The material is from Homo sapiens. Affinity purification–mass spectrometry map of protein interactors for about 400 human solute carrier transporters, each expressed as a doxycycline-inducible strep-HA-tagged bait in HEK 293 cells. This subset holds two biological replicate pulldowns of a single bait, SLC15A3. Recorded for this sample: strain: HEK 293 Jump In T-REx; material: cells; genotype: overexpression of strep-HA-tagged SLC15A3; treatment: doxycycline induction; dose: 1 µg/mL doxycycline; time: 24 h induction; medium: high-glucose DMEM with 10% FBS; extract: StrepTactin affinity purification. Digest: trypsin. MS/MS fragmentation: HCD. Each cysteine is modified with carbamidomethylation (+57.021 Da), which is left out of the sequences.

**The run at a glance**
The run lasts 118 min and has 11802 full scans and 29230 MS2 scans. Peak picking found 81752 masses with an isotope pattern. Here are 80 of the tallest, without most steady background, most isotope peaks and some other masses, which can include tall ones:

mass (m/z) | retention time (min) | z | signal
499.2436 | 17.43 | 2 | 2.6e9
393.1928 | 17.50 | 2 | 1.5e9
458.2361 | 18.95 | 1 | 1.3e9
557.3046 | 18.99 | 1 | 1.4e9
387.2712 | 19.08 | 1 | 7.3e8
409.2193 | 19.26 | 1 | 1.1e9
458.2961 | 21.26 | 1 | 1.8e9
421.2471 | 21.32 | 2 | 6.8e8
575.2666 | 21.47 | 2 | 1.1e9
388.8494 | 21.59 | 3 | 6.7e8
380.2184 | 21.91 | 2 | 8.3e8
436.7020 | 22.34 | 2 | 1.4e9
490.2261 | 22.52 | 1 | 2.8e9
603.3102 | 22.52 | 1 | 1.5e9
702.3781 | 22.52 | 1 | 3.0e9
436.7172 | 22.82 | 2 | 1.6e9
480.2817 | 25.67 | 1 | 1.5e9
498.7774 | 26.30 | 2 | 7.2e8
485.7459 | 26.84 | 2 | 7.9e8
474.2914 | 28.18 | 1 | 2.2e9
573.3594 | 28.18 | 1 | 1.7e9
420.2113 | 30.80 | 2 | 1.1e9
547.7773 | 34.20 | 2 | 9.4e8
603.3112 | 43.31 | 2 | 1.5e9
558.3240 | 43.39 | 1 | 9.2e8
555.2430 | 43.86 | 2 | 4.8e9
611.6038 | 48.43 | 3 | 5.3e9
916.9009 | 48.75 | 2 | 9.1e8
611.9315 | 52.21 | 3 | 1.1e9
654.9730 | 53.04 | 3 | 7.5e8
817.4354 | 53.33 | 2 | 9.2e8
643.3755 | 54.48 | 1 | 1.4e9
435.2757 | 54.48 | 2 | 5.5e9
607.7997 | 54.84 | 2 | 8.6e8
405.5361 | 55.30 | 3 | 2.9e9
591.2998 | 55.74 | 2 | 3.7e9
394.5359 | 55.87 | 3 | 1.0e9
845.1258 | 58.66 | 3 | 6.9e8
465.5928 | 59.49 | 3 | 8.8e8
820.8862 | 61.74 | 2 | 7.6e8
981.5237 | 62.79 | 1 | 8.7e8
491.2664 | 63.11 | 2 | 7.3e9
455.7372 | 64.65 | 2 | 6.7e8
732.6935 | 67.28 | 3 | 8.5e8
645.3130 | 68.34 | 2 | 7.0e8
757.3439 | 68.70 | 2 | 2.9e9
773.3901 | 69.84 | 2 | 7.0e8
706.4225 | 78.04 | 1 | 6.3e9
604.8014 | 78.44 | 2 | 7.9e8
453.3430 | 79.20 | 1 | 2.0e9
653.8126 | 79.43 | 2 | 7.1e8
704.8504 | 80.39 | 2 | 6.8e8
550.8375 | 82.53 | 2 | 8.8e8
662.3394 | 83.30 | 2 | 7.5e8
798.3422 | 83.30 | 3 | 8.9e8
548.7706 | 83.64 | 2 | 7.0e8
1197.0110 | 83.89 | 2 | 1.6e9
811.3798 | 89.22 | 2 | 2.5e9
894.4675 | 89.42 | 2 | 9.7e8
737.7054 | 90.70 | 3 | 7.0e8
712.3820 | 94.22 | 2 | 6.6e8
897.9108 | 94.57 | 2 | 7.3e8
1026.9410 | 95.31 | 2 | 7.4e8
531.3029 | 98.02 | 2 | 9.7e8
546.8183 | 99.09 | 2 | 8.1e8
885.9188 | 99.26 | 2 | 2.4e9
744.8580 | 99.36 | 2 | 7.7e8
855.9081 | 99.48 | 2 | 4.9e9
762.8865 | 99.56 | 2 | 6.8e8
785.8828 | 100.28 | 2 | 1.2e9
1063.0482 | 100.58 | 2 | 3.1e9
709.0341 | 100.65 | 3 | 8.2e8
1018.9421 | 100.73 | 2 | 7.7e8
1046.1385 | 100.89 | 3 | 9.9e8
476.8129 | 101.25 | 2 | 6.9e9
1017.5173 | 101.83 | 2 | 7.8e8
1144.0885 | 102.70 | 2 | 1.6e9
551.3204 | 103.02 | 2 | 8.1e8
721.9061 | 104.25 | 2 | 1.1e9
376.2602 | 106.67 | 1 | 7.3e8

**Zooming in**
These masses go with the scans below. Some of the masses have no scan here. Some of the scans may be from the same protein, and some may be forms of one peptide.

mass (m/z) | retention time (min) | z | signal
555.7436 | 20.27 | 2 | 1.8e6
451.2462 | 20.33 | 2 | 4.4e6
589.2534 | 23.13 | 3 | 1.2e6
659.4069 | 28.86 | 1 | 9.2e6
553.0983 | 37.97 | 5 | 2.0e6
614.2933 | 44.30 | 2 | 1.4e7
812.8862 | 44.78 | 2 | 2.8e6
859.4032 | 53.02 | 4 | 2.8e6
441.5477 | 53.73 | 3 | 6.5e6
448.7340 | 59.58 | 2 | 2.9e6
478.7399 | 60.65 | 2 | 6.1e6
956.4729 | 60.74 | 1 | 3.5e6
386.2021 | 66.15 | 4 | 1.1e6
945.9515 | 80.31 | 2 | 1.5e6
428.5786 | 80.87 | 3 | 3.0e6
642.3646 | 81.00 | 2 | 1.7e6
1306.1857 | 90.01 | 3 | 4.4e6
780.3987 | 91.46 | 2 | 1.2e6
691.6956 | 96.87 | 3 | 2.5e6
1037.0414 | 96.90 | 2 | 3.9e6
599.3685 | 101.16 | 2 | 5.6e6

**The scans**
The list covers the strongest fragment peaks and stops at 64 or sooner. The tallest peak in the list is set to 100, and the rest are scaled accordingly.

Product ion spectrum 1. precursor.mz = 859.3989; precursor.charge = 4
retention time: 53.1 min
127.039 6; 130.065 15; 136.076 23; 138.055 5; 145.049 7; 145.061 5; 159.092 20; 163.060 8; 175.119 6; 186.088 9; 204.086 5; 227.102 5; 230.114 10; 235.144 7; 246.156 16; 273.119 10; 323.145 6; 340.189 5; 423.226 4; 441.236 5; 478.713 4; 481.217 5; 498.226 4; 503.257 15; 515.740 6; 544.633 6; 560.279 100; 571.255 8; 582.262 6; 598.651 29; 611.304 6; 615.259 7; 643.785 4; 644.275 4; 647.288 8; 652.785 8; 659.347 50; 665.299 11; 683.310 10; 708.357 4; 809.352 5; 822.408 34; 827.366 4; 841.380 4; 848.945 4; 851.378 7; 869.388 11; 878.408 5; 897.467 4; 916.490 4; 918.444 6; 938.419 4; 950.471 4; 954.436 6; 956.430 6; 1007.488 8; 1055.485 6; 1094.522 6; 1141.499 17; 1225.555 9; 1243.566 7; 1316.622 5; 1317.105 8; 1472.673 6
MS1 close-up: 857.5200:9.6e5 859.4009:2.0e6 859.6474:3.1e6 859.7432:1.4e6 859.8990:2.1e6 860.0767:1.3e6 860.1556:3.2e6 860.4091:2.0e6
Plausible peptides: not identified

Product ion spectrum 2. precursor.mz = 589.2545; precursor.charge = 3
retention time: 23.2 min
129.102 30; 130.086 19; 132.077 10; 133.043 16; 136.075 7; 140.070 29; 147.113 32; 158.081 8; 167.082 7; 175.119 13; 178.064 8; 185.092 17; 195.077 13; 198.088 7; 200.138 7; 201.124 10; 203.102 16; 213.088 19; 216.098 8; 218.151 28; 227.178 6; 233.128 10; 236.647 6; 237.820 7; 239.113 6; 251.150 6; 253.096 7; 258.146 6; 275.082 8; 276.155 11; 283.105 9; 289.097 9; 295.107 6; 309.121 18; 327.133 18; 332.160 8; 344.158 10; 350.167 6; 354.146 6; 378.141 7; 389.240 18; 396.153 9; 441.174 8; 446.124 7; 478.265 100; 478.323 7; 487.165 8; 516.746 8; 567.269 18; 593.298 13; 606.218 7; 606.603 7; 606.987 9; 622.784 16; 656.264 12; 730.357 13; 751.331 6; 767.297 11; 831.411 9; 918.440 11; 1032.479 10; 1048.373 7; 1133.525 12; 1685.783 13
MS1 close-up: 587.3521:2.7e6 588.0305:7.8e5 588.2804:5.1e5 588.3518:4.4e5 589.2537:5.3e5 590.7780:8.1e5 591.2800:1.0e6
Plausible peptides:
1. ETNCQTNSTHDPYAK | confident
Protein: Cytochrome P450 4X1 (CYP4X1, Q8N118)
Marked peaks: y1 at 147.113, y2 at 218.151, y4 at 478.265, y5 at 593.298, y6 at 730.357, y7 at 831.411, y8 at 918.440, y9 at 1032.479, y9++ at 516.746, y10 at 1133.525, y10++ at 567.269, y1-H2O at 129.102, y1-NH3 at 130.086, y2-NH3 at 201.124, y11-NH3++ at 622.784, b2-H2O at 213.088, b3-H2O at 327.133, b4-H2O at 487.165, a2 at 203.102, internal TN-H2O at 198.088, internal TN at 216.098, internal HD at 253.096, internal NC at 275.082, internal CQ at 289.097, internal PYA at 332.160, internal QTN at 344.158, internal THD at 354.146, internal STHD at 441.174, imm C(cam) at 133.043, imm Y at 136.075

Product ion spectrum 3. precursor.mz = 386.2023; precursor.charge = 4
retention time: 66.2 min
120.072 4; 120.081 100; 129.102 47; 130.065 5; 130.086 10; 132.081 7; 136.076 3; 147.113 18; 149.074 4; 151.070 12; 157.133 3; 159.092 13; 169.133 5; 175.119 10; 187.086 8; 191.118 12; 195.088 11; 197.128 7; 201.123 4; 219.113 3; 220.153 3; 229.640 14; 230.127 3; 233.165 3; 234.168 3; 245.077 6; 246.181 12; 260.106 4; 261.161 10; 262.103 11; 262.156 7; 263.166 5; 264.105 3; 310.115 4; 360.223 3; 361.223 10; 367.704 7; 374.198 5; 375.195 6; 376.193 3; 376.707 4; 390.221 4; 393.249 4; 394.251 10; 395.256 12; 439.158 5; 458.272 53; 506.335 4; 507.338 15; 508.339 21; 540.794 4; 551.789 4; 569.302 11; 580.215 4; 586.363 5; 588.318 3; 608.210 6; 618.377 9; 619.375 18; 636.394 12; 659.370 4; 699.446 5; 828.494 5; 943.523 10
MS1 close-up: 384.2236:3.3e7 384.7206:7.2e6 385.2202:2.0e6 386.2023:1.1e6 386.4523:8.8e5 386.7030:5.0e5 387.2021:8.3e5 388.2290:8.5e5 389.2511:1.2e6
Plausible peptides:
1. FAWGHDELKPVSR | confident
Protein: Endoplasmic reticulum mannosyl-oligosaccharide 1,2-alpha-mannosidase (MAN1B1, Q9UKM7)
Marked peaks: y1 at 175.119, y3 at 361.223, y4 at 458.272, y4++ at 229.640, y5 at 586.363, y6 at 699.446, y7 at 828.494, y8 at 943.523, y9++ at 540.794, y10++ at 569.302, b2 at 219.113, a2 at 191.118, internal PV-CO at 169.133, internal GH at 195.088, internal PV at 197.128, internal DE at 245.077, internal GHD at 310.115, internal GHDE at 439.158, imm F at 120.081, imm W at 159.092

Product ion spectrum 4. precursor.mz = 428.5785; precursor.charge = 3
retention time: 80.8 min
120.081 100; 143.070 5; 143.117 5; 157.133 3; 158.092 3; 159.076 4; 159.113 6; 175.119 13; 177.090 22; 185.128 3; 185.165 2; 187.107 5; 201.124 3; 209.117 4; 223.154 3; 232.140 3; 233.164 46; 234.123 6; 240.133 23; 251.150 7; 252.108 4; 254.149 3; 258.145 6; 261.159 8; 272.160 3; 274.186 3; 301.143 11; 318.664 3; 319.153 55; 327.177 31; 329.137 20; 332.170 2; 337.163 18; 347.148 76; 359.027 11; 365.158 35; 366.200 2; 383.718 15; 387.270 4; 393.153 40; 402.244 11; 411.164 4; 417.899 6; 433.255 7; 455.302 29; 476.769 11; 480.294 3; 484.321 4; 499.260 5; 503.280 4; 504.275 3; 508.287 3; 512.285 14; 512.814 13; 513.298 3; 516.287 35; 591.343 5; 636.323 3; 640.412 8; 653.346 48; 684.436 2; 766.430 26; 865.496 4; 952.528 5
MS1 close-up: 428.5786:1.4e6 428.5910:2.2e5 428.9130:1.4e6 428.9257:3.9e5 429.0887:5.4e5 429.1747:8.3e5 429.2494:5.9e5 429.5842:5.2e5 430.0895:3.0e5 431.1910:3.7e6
Plausible peptides:
1. FLASVLHNGLGR | confident
Protein: Large ribosomal subunit protein mL43 (MRPL43, Q8N983)
Marked peaks: y1 at 175.119, y2 at 232.140, y4 at 402.244, y5 at 516.287, y6 at 653.346, y6++ at 327.177, y7 at 766.430, y7++ at 383.718, y8 at 865.496, y8++ at 433.255, y9 at 952.528, y9++ at 476.769, y10++ at 512.285, b2 at 261.159, y1-NH3 at 158.092, y5-NH3 at 499.260, y6-NH3 at 636.323, y6-NH3++ at 318.664, y10-H2O++ at 503.280, a2 at 233.164, internal LA-CO at 157.133, internal AS at 159.076, internal SV-CO at 159.113, internal LA at 185.128, internal SV at 187.107, internal LH-CO at 223.154, internal ASV-H2O at 240.133, internal LH at 251.150, internal HN at 252.108, internal LAS-H2O at 254.149, internal ASV at 258.145, internal LAS at 272.160, imm F at 120.081

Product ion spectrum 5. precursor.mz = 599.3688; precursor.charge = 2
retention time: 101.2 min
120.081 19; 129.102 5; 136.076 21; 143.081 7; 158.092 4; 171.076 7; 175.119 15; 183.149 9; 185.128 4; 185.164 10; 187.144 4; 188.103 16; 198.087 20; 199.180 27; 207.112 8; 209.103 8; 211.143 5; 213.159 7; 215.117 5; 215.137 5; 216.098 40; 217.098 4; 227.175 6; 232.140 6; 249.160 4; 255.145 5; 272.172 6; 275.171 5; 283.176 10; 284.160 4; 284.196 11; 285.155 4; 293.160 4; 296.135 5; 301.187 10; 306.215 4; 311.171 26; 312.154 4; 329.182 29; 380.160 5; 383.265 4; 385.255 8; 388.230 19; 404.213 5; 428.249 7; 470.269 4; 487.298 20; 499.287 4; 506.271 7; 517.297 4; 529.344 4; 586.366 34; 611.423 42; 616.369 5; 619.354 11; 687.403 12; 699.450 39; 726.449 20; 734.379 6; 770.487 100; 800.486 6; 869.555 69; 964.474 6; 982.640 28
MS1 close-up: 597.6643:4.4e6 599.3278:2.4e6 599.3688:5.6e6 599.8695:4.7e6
Plausible peptides:
1. NTLVAIVVGVGR | confident
Protein: Peptidyl-prolyl cis-trans isomerase FKBP10 (FKBP10, Q96AY3)
Marked peaks: y1 at 175.119, y2 at 232.140, y4 at 388.230, y5 at 487.298, y6 at 586.366, y7 at 699.450, y8 at 770.487, y9 at 869.555, y10 at 982.640, b2 at 216.098, b3 at 329.182, b4 at 428.249, b5 at 499.287, y1-NH3 at 158.092, y2-NH3 at 215.117, y5-NH3 at 470.269, b2-H2O at 198.087, b3-H2O at 311.171, b3-NH3 at 312.154, a2 at 188.103, a3 at 301.187, internal AI at 185.128, internal LV-CO at 185.164, internal TL-CO at 187.144, internal LV at 213.159, internal TL at 215.137, internal LVA at 284.196, internal VAIV at 383.265

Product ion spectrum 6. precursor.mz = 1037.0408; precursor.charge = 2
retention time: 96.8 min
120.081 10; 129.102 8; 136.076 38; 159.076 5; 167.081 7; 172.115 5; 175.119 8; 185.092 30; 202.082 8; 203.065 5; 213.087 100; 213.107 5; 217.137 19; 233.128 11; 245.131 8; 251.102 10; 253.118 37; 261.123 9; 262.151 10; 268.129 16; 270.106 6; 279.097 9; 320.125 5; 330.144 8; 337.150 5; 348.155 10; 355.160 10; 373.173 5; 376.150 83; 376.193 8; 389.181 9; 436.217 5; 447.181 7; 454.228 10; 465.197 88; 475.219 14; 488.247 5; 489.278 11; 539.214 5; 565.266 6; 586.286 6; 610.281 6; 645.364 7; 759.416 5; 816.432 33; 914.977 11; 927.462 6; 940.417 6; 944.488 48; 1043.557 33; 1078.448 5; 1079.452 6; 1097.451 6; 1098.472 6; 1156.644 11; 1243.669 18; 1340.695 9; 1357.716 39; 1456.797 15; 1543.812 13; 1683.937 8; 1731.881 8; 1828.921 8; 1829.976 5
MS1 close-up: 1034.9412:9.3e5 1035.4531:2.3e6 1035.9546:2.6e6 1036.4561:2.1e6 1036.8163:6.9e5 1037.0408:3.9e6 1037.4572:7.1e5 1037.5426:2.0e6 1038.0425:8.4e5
Plausible peptides:
1. MLPSTSVNSLVQGNGVLNSR | confident
Protein: Protein unc-50 homolog (UNC50, Q53HI1)
Marked peaks: y1 at 175.119, y2 at 262.151, y3 at 376.193, y4 at 489.278, y6 at 645.364, y7 at 759.416, y8 at 816.432, y9 at 944.488, y10 at 1043.557, y11 at 1156.644, y12 at 1243.669, y13 at 1357.716, y14 at 1456.797, y15 at 1543.812, y17 at 1731.881, y18++ at 914.977, b2 at 245.131, y9-NH3 at 927.462, y13-NH3 at 1340.695, a2 at 217.137, internal PSTS at 373.173, internal PSTSVN at 586.286

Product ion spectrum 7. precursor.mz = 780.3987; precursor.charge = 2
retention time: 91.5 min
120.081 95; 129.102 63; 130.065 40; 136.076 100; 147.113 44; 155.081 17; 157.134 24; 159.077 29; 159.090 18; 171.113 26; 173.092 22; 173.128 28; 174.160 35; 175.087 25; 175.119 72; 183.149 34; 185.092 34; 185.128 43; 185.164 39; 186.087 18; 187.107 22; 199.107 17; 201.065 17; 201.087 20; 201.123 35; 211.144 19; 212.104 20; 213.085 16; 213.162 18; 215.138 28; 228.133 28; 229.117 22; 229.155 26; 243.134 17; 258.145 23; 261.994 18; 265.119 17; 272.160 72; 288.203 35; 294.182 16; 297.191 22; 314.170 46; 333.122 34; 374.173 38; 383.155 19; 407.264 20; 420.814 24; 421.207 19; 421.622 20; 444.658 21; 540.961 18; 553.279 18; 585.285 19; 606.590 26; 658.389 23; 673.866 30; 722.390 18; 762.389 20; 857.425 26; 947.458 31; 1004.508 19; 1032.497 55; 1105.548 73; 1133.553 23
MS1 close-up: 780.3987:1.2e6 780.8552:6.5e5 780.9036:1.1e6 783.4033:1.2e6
Plausible peptides: unassigned

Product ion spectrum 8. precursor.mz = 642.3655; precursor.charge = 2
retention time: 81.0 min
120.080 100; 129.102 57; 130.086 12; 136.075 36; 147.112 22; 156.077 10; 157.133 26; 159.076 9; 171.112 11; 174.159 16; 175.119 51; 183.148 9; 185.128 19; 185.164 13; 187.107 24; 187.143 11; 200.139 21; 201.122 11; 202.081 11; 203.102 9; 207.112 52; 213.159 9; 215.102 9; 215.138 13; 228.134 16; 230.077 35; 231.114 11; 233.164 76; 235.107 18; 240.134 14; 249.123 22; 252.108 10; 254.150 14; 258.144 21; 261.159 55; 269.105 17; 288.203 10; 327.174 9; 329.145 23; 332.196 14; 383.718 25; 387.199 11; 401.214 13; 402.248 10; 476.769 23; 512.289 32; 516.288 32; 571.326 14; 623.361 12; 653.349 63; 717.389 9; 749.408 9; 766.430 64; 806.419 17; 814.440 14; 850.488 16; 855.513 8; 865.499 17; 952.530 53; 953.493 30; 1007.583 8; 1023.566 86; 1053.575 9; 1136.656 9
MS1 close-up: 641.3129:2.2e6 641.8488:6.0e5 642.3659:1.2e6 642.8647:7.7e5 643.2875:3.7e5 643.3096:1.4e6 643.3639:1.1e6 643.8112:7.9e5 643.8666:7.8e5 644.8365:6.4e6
Same neutral mass as scan 4, at another charge and at about the same time. Shared peaks include scan 4's y6, y6++, y7, y7++, y8, y9, y9++ and y10++.
Plausible peptides:
1. FLASVLHNGLGR | confident
Protein: Large ribosomal subunit protein mL43 (MRPL43, Q8N983)
Marked peaks: y1 at 175.119, y4 at 402.248, y5 at 516.288, y6 at 653.349, y6++ at 327.174, y7 at 766.430, y7++ at 383.718, y8 at 865.499, y9 at 952.530, y9++ at 476.769, y10 at 1023.566, y10++ at 512.289, y11 at 1136.656, b2 at 261.159, b3 at 332.196, y7-NH3 at 749.408, b4-H2O at 401.214, a2 at 233.164, internal LA-CO at 157.133, internal AS at 159.076, internal GL at 171.112, internal LA at 185.128, internal VL-CO at 185.164, internal SV at 187.107, internal VL at 213.159, internal GLG at 228.134, internal ASV-H2O at 240.134, internal HN at 252.108, internal ASV at 258.144, imm F at 120.080

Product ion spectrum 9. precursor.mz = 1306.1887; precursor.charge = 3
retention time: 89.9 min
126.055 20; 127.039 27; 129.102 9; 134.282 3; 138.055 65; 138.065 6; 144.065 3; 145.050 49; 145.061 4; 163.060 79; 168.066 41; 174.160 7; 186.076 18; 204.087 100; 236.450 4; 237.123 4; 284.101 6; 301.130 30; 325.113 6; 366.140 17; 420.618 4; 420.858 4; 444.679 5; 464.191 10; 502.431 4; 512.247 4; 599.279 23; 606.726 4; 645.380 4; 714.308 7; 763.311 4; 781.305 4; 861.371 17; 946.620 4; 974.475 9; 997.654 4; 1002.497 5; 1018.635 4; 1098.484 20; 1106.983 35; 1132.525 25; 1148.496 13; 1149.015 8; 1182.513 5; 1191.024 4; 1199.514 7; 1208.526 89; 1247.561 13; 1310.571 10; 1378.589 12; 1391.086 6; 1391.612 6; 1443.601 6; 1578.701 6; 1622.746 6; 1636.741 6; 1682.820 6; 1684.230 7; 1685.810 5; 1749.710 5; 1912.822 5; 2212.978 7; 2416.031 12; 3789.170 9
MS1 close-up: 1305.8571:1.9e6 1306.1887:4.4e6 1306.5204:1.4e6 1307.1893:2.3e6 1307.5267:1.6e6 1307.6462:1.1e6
Plausible peptides:
1. YHYN(+1702.58)GSLMDGTLFDSSYSR isolated at M+1 | fairly confident
Protein: Peptidyl-prolyl cis-trans isomerase FKBP10 (FKBP10, Q96AY3)
Marked peaks: y4 at 512.247, y5 at 599.279, y6 at 714.308, y7 at 861.371, y8 at 974.475, y10 at 1132.525, y11 at 1247.561, y12 at 1378.589, y14 at 1578.701, y17 at 1912.822, b2 at 301.130, b3 at 464.191, oxonium HexNAc fragment at 138.055, oxonium HexNAc fragment at 144.065, oxonium HexNAc-2H2O at 168.066, oxonium HexNAc-H2O at 186.076, oxonium HexNAc at 204.087, oxonium HexHexNAc at 366.140, Y0++ at 1106.983, Y1++ at 1208.526, Y3++ at 1391.086, Y0 at 2212.978, Y1 at 2416.031, internal GS at 145.061

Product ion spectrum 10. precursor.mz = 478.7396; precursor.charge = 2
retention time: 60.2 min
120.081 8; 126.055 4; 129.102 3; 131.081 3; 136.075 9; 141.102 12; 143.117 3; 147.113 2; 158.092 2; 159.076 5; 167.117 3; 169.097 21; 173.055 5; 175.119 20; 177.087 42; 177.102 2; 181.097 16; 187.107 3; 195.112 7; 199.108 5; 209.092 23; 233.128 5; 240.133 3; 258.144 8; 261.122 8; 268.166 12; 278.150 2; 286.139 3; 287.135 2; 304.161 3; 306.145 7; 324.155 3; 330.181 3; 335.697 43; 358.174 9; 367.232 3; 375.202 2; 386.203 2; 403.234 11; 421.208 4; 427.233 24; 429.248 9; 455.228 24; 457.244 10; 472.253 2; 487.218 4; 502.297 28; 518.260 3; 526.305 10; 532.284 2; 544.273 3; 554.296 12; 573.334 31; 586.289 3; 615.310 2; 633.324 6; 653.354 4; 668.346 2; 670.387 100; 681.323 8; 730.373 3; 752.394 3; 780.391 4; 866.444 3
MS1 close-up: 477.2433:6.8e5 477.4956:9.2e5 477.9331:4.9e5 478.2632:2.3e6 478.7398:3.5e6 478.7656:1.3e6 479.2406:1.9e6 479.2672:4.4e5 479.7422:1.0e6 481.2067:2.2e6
Plausible peptides:
1. EPPPPYVSA | confident
Protein: Lysosomal-associated transmembrane protein 4B (LAPTM4B, Q86VI4)
Marked peaks: y2 at 177.087, y6 at 633.324, y7 at 730.373, b3 at 324.155, b4 at 421.208, b5 at 518.260, b6 at 681.323, b7 at 780.391, y2-H2O at 159.076, y3-H2O at 258.144, y6-H2O at 615.310, b2-H2O at 209.092, b3-H2O at 306.145, a2 at 199.108, a7 at 752.394, internal PPY at 358.174, internal PPPY at 455.228, internal PPYV at 457.244, internal PPYVS at 544.273, internal PPPYV at 554.296, imm Y at 136.075
Likely also present: DGIPAVVER (2+, m/z 478.26): b2 at 173.055, y1 at 175.119, b3 at 286.139, y2 at 304.161, y4 at 502.297, y5 at 573.334, y6 at 670.387

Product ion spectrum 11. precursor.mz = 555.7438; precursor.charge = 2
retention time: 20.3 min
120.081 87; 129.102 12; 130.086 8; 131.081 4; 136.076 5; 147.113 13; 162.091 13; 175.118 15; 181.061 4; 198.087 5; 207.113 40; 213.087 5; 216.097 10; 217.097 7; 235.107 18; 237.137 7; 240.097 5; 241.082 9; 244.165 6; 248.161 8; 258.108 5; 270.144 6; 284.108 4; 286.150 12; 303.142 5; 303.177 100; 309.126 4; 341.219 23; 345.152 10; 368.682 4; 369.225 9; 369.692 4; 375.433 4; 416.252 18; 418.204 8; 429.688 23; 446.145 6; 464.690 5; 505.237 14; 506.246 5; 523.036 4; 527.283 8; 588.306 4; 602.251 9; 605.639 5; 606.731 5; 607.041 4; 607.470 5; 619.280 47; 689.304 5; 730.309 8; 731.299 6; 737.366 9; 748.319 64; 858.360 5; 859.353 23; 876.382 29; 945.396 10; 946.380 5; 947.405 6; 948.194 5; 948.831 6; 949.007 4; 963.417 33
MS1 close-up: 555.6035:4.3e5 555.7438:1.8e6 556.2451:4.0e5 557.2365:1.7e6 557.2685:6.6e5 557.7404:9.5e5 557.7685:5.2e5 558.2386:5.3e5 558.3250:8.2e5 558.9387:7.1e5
Plausible peptides:
1. FSQENSDQR | confident
Protein: Cytochrome P450 4X1 (CYP4X1, Q8N118)
Marked peaks: y1 at 175.118, y2 at 303.177, y3 at 418.204, y4 at 505.237, y5 at 619.280, y6 at 748.319, y7 at 876.382, y8 at 963.417, b2 at 235.107, y2-NH3 at 286.150, y5-NH3 at 602.251, y6-H2O at 730.309, y6-NH3 at 731.299, y7-NH3 at 859.353, y7-H2O++ at 429.688, y8-H2O at 945.396, y8-NH3 at 946.380, b2-H2O at 217.097, b3-H2O at 345.152, a2 at 207.113, internal SQ-H2O at 198.087, internal SQ at 216.097, internal QE-H2O at 240.097, internal QE at 258.108, imm F at 120.081

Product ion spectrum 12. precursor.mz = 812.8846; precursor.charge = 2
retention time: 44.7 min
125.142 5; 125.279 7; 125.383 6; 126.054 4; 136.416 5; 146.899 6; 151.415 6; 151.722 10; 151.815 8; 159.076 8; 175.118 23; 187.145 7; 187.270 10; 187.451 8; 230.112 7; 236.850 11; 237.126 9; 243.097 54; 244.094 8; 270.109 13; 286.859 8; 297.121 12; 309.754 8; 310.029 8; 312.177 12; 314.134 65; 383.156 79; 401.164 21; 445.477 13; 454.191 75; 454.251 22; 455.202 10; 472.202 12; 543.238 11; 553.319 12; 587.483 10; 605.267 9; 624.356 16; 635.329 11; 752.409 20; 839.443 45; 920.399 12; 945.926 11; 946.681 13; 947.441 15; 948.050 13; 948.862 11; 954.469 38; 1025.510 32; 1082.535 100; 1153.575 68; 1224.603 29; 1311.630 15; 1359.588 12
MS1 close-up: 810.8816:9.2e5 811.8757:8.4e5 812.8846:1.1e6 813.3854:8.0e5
Plausible peptides:
1. (+42.01)-AEASAAGADSGAAVAAHR | confident
Protein: E3 ubiquitin-protein ligase RNF115 (RNF115, Q9Y4L5)
Marked peaks: y1 at 175.118, y2 at 312.177, y4 at 454.251, y5 at 553.319, y6 at 624.356, y8 at 752.409, y9 at 839.443, y10 at 954.469, y11 at 1025.510, y12 at 1082.535, y13 at 1153.575, y14 at 1224.603, y15 at 1311.630, b2 at 243.097, b3 at 314.134, b4 at 401.164, b5 at 472.202, b6 at 543.238, b4-H2O at 383.156, b5-H2O at 454.191, internal AS at 159.076, internal ASA at 230.112, internal GAD at 244.094

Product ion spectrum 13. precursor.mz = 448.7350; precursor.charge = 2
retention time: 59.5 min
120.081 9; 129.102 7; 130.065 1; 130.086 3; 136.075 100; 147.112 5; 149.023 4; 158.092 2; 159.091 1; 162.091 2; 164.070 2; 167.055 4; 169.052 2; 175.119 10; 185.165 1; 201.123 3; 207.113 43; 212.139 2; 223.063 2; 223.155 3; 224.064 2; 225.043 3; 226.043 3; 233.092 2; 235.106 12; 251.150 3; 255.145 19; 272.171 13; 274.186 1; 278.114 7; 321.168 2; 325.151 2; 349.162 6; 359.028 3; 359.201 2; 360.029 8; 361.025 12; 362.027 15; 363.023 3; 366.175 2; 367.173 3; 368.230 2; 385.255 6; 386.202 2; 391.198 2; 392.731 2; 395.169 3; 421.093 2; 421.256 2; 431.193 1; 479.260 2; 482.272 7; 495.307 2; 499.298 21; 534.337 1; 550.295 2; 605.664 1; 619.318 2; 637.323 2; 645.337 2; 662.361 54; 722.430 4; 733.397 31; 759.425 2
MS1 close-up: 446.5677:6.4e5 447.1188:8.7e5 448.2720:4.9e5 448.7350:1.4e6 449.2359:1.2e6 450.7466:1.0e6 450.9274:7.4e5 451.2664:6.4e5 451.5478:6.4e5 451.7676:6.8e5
Plausible peptides:
1. YAYNLPR | confident
Protein: Leucine-rich repeat-containing G-protein coupled receptor 4 (LGR4, Q9BXB1)
Marked peaks: y1 at 175.119, y2 at 272.171, y3 at 385.255, y4 at 499.298, y5 at 662.361, y6 at 733.397, b2 at 235.106, y1-NH3 at 158.092, y2-NH3 at 255.145, y3-NH3 at 368.230, y4-NH3 at 482.272, y5-NH3 at 645.337, a2 at 207.113, internal YN at 278.114, internal YNL at 391.198, imm Y at 136.075

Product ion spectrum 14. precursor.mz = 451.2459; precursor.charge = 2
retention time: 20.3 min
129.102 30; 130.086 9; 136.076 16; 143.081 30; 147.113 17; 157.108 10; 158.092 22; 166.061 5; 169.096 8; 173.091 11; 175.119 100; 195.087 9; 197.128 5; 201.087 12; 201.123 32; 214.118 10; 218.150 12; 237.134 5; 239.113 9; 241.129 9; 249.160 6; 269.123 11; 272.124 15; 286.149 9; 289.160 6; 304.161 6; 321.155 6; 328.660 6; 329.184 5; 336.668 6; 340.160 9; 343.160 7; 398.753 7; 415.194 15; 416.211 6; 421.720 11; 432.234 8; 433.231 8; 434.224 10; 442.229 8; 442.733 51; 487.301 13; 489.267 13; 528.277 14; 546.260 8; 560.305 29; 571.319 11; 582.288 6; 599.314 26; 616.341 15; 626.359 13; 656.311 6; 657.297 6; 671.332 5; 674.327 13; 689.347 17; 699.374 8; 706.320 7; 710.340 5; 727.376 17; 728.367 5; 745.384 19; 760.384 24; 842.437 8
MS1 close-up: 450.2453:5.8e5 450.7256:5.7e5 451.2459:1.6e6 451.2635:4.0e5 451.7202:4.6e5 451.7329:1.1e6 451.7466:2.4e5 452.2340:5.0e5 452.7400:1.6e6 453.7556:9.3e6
Plausible peptides:
1. REELAQR | confident
Protein: Ensconsin (MAP7, Q14244) (or a close relative)
Marked peaks: y1 at 175.119, y4 at 487.301, y5 at 616.341, y6 at 745.384, b2 at 286.149, b3 at 415.194, b4 at 528.277, b5 at 599.314, b6 at 727.376, y1-H2O at 157.108, y1-NH3 at 158.092, y6-NH3 at 728.367, b2-NH3 at 269.123, b5-NH3 at 582.288, b6-NH3 at 710.340, a5 at 571.319, a6 at 699.374, precursor-NH3++ at 442.733, internal ELAQ at 442.229

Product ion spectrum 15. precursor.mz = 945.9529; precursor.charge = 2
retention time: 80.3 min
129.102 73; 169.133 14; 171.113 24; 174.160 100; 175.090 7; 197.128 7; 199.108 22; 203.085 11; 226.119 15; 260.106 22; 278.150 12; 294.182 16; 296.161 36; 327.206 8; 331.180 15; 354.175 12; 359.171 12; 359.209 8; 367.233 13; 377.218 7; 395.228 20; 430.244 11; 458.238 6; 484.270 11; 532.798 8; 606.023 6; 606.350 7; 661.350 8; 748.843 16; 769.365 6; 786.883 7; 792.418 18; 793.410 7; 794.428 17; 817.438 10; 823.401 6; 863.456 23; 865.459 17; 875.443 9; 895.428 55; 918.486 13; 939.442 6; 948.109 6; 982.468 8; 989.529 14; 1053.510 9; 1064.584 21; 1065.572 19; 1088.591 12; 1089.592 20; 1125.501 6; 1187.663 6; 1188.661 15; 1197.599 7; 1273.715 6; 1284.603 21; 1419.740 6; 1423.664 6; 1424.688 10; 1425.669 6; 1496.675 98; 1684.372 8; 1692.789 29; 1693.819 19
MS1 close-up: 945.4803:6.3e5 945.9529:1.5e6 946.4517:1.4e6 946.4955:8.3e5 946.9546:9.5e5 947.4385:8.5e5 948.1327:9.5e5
Plausible peptides:
1. TPPVPDSGSANGSFFAPSR | confident
Protein: Mid1-interacting protein 1 (MID1IP1, Q9NPA3)
Marked peaks: y3 at 359.209, y4 at 430.244, y9 at 982.468, y10 at 1053.510, y13 at 1284.603, y15 at 1496.675, y15++ at 748.843, y17 at 1692.789, y18++ at 895.428, b2 at 199.108, b3 at 296.161, b4 at 395.228, y7-H2O at 793.410, b3-H2O at 278.150, b4-H2O at 377.218, a2 at 171.113, a4 at 367.233, internal PPV at 294.182

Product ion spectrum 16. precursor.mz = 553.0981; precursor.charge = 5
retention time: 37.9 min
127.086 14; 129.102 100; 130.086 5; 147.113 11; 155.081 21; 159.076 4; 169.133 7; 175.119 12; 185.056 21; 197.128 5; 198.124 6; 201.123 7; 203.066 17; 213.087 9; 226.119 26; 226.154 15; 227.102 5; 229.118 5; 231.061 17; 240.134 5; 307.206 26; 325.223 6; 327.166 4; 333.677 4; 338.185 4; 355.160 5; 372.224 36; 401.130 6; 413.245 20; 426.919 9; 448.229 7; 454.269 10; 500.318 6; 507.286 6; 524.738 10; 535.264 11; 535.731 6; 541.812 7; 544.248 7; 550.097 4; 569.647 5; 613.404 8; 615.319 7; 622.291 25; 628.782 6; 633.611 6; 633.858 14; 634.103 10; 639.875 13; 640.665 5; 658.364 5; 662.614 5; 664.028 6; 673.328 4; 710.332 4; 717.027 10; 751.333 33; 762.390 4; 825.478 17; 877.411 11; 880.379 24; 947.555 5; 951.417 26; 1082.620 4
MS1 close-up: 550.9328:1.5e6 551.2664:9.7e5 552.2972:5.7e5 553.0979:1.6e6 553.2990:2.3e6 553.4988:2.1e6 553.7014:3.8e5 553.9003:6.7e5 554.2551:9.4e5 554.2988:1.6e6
Plausible peptides:
1. DDSTKPKPEEEVKPVKEPDIKPQK | fairly confident
Protein: BRO1 domain-containing protein BROX (BROX, Q5VW32)
Marked peaks: y1 at 147.113, y3 at 372.224, y4 at 500.318, y5 at 613.404, y5++ at 307.206, y7 at 825.478, y7++ at 413.245, y9 at 1082.620, y9++ at 541.812, y11++ at 639.875, y11+++ at 426.919, y17+++ at 664.028, b2 at 231.061, b11++ at 628.782, b19+++ at 717.027, y1-H2O at 129.102, y1-NH3 at 130.086, b4-H2O at 401.130, a2 at 203.066, internal VKP at 325.223, internal EVKP at 454.269, internal PKPEEE at 710.332

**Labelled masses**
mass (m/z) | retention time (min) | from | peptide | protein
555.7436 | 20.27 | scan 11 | FSQENSDQR | CYP4X1
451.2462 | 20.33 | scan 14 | REELAQR | MAP7 (or a close relative)
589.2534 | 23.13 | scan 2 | ETNCQTNSTHDPYAK | CYP4X1
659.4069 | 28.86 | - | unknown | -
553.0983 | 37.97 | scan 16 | DDSTKPKPEEEVKPVKEPDIKPQK | BROX
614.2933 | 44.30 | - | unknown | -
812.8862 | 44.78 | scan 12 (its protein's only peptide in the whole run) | (+42.01)-AEASAAGADSGAAVAAHR | RNF115 (rests on one peptide)
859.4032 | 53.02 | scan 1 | unknown | -
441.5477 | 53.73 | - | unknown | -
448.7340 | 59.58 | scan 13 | YAYNLPR | LGR4
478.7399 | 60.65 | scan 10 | EPPPPYVSA | LAPTM4B
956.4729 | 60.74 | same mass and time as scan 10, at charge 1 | EPPPPYVSA | LAPTM4B
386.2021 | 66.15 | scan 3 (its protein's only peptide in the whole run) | FAWGHDELKPVSR | MAN1B1 (rests on one peptide)
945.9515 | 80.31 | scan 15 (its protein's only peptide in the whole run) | TPPVPDSGSANGSFFAPSR | MID1IP1 (rests on one peptide)
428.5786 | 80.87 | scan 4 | FLASVLHNGLGR | MRPL43
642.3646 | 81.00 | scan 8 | FLASVLHNGLGR | MRPL43
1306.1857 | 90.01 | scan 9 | YHYN(+1702.58)GSLMDGTLFDSSYSR isolated at M+1 | FKBP10
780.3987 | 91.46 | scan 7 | unknown | -
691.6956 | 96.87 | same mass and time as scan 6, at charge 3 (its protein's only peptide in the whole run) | MLPSTSVNSLVQGNGVLNSR | UNC50 (rests on one peptide)
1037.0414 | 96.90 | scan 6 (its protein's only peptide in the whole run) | MLPSTSVNSLVQGNGVLNSR | UNC50 (rests on one peptide)
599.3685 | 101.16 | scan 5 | NTLVAIVVGVGR | FKBP10

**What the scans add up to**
- Scans 2 and 11: 2 peptides of Cytochrome P450 4X1 (CYP4X1, Q8N118). These scans cover residues 200-214 and 431-439 of its 509 residues.
- Scans 5 and 9: 2 peptides of Peptidyl-prolyl cis-trans isomerase FKBP10 (FKBP10, Q96AY3). These scans cover residues 86-97 and 291-309 of its 582 residues.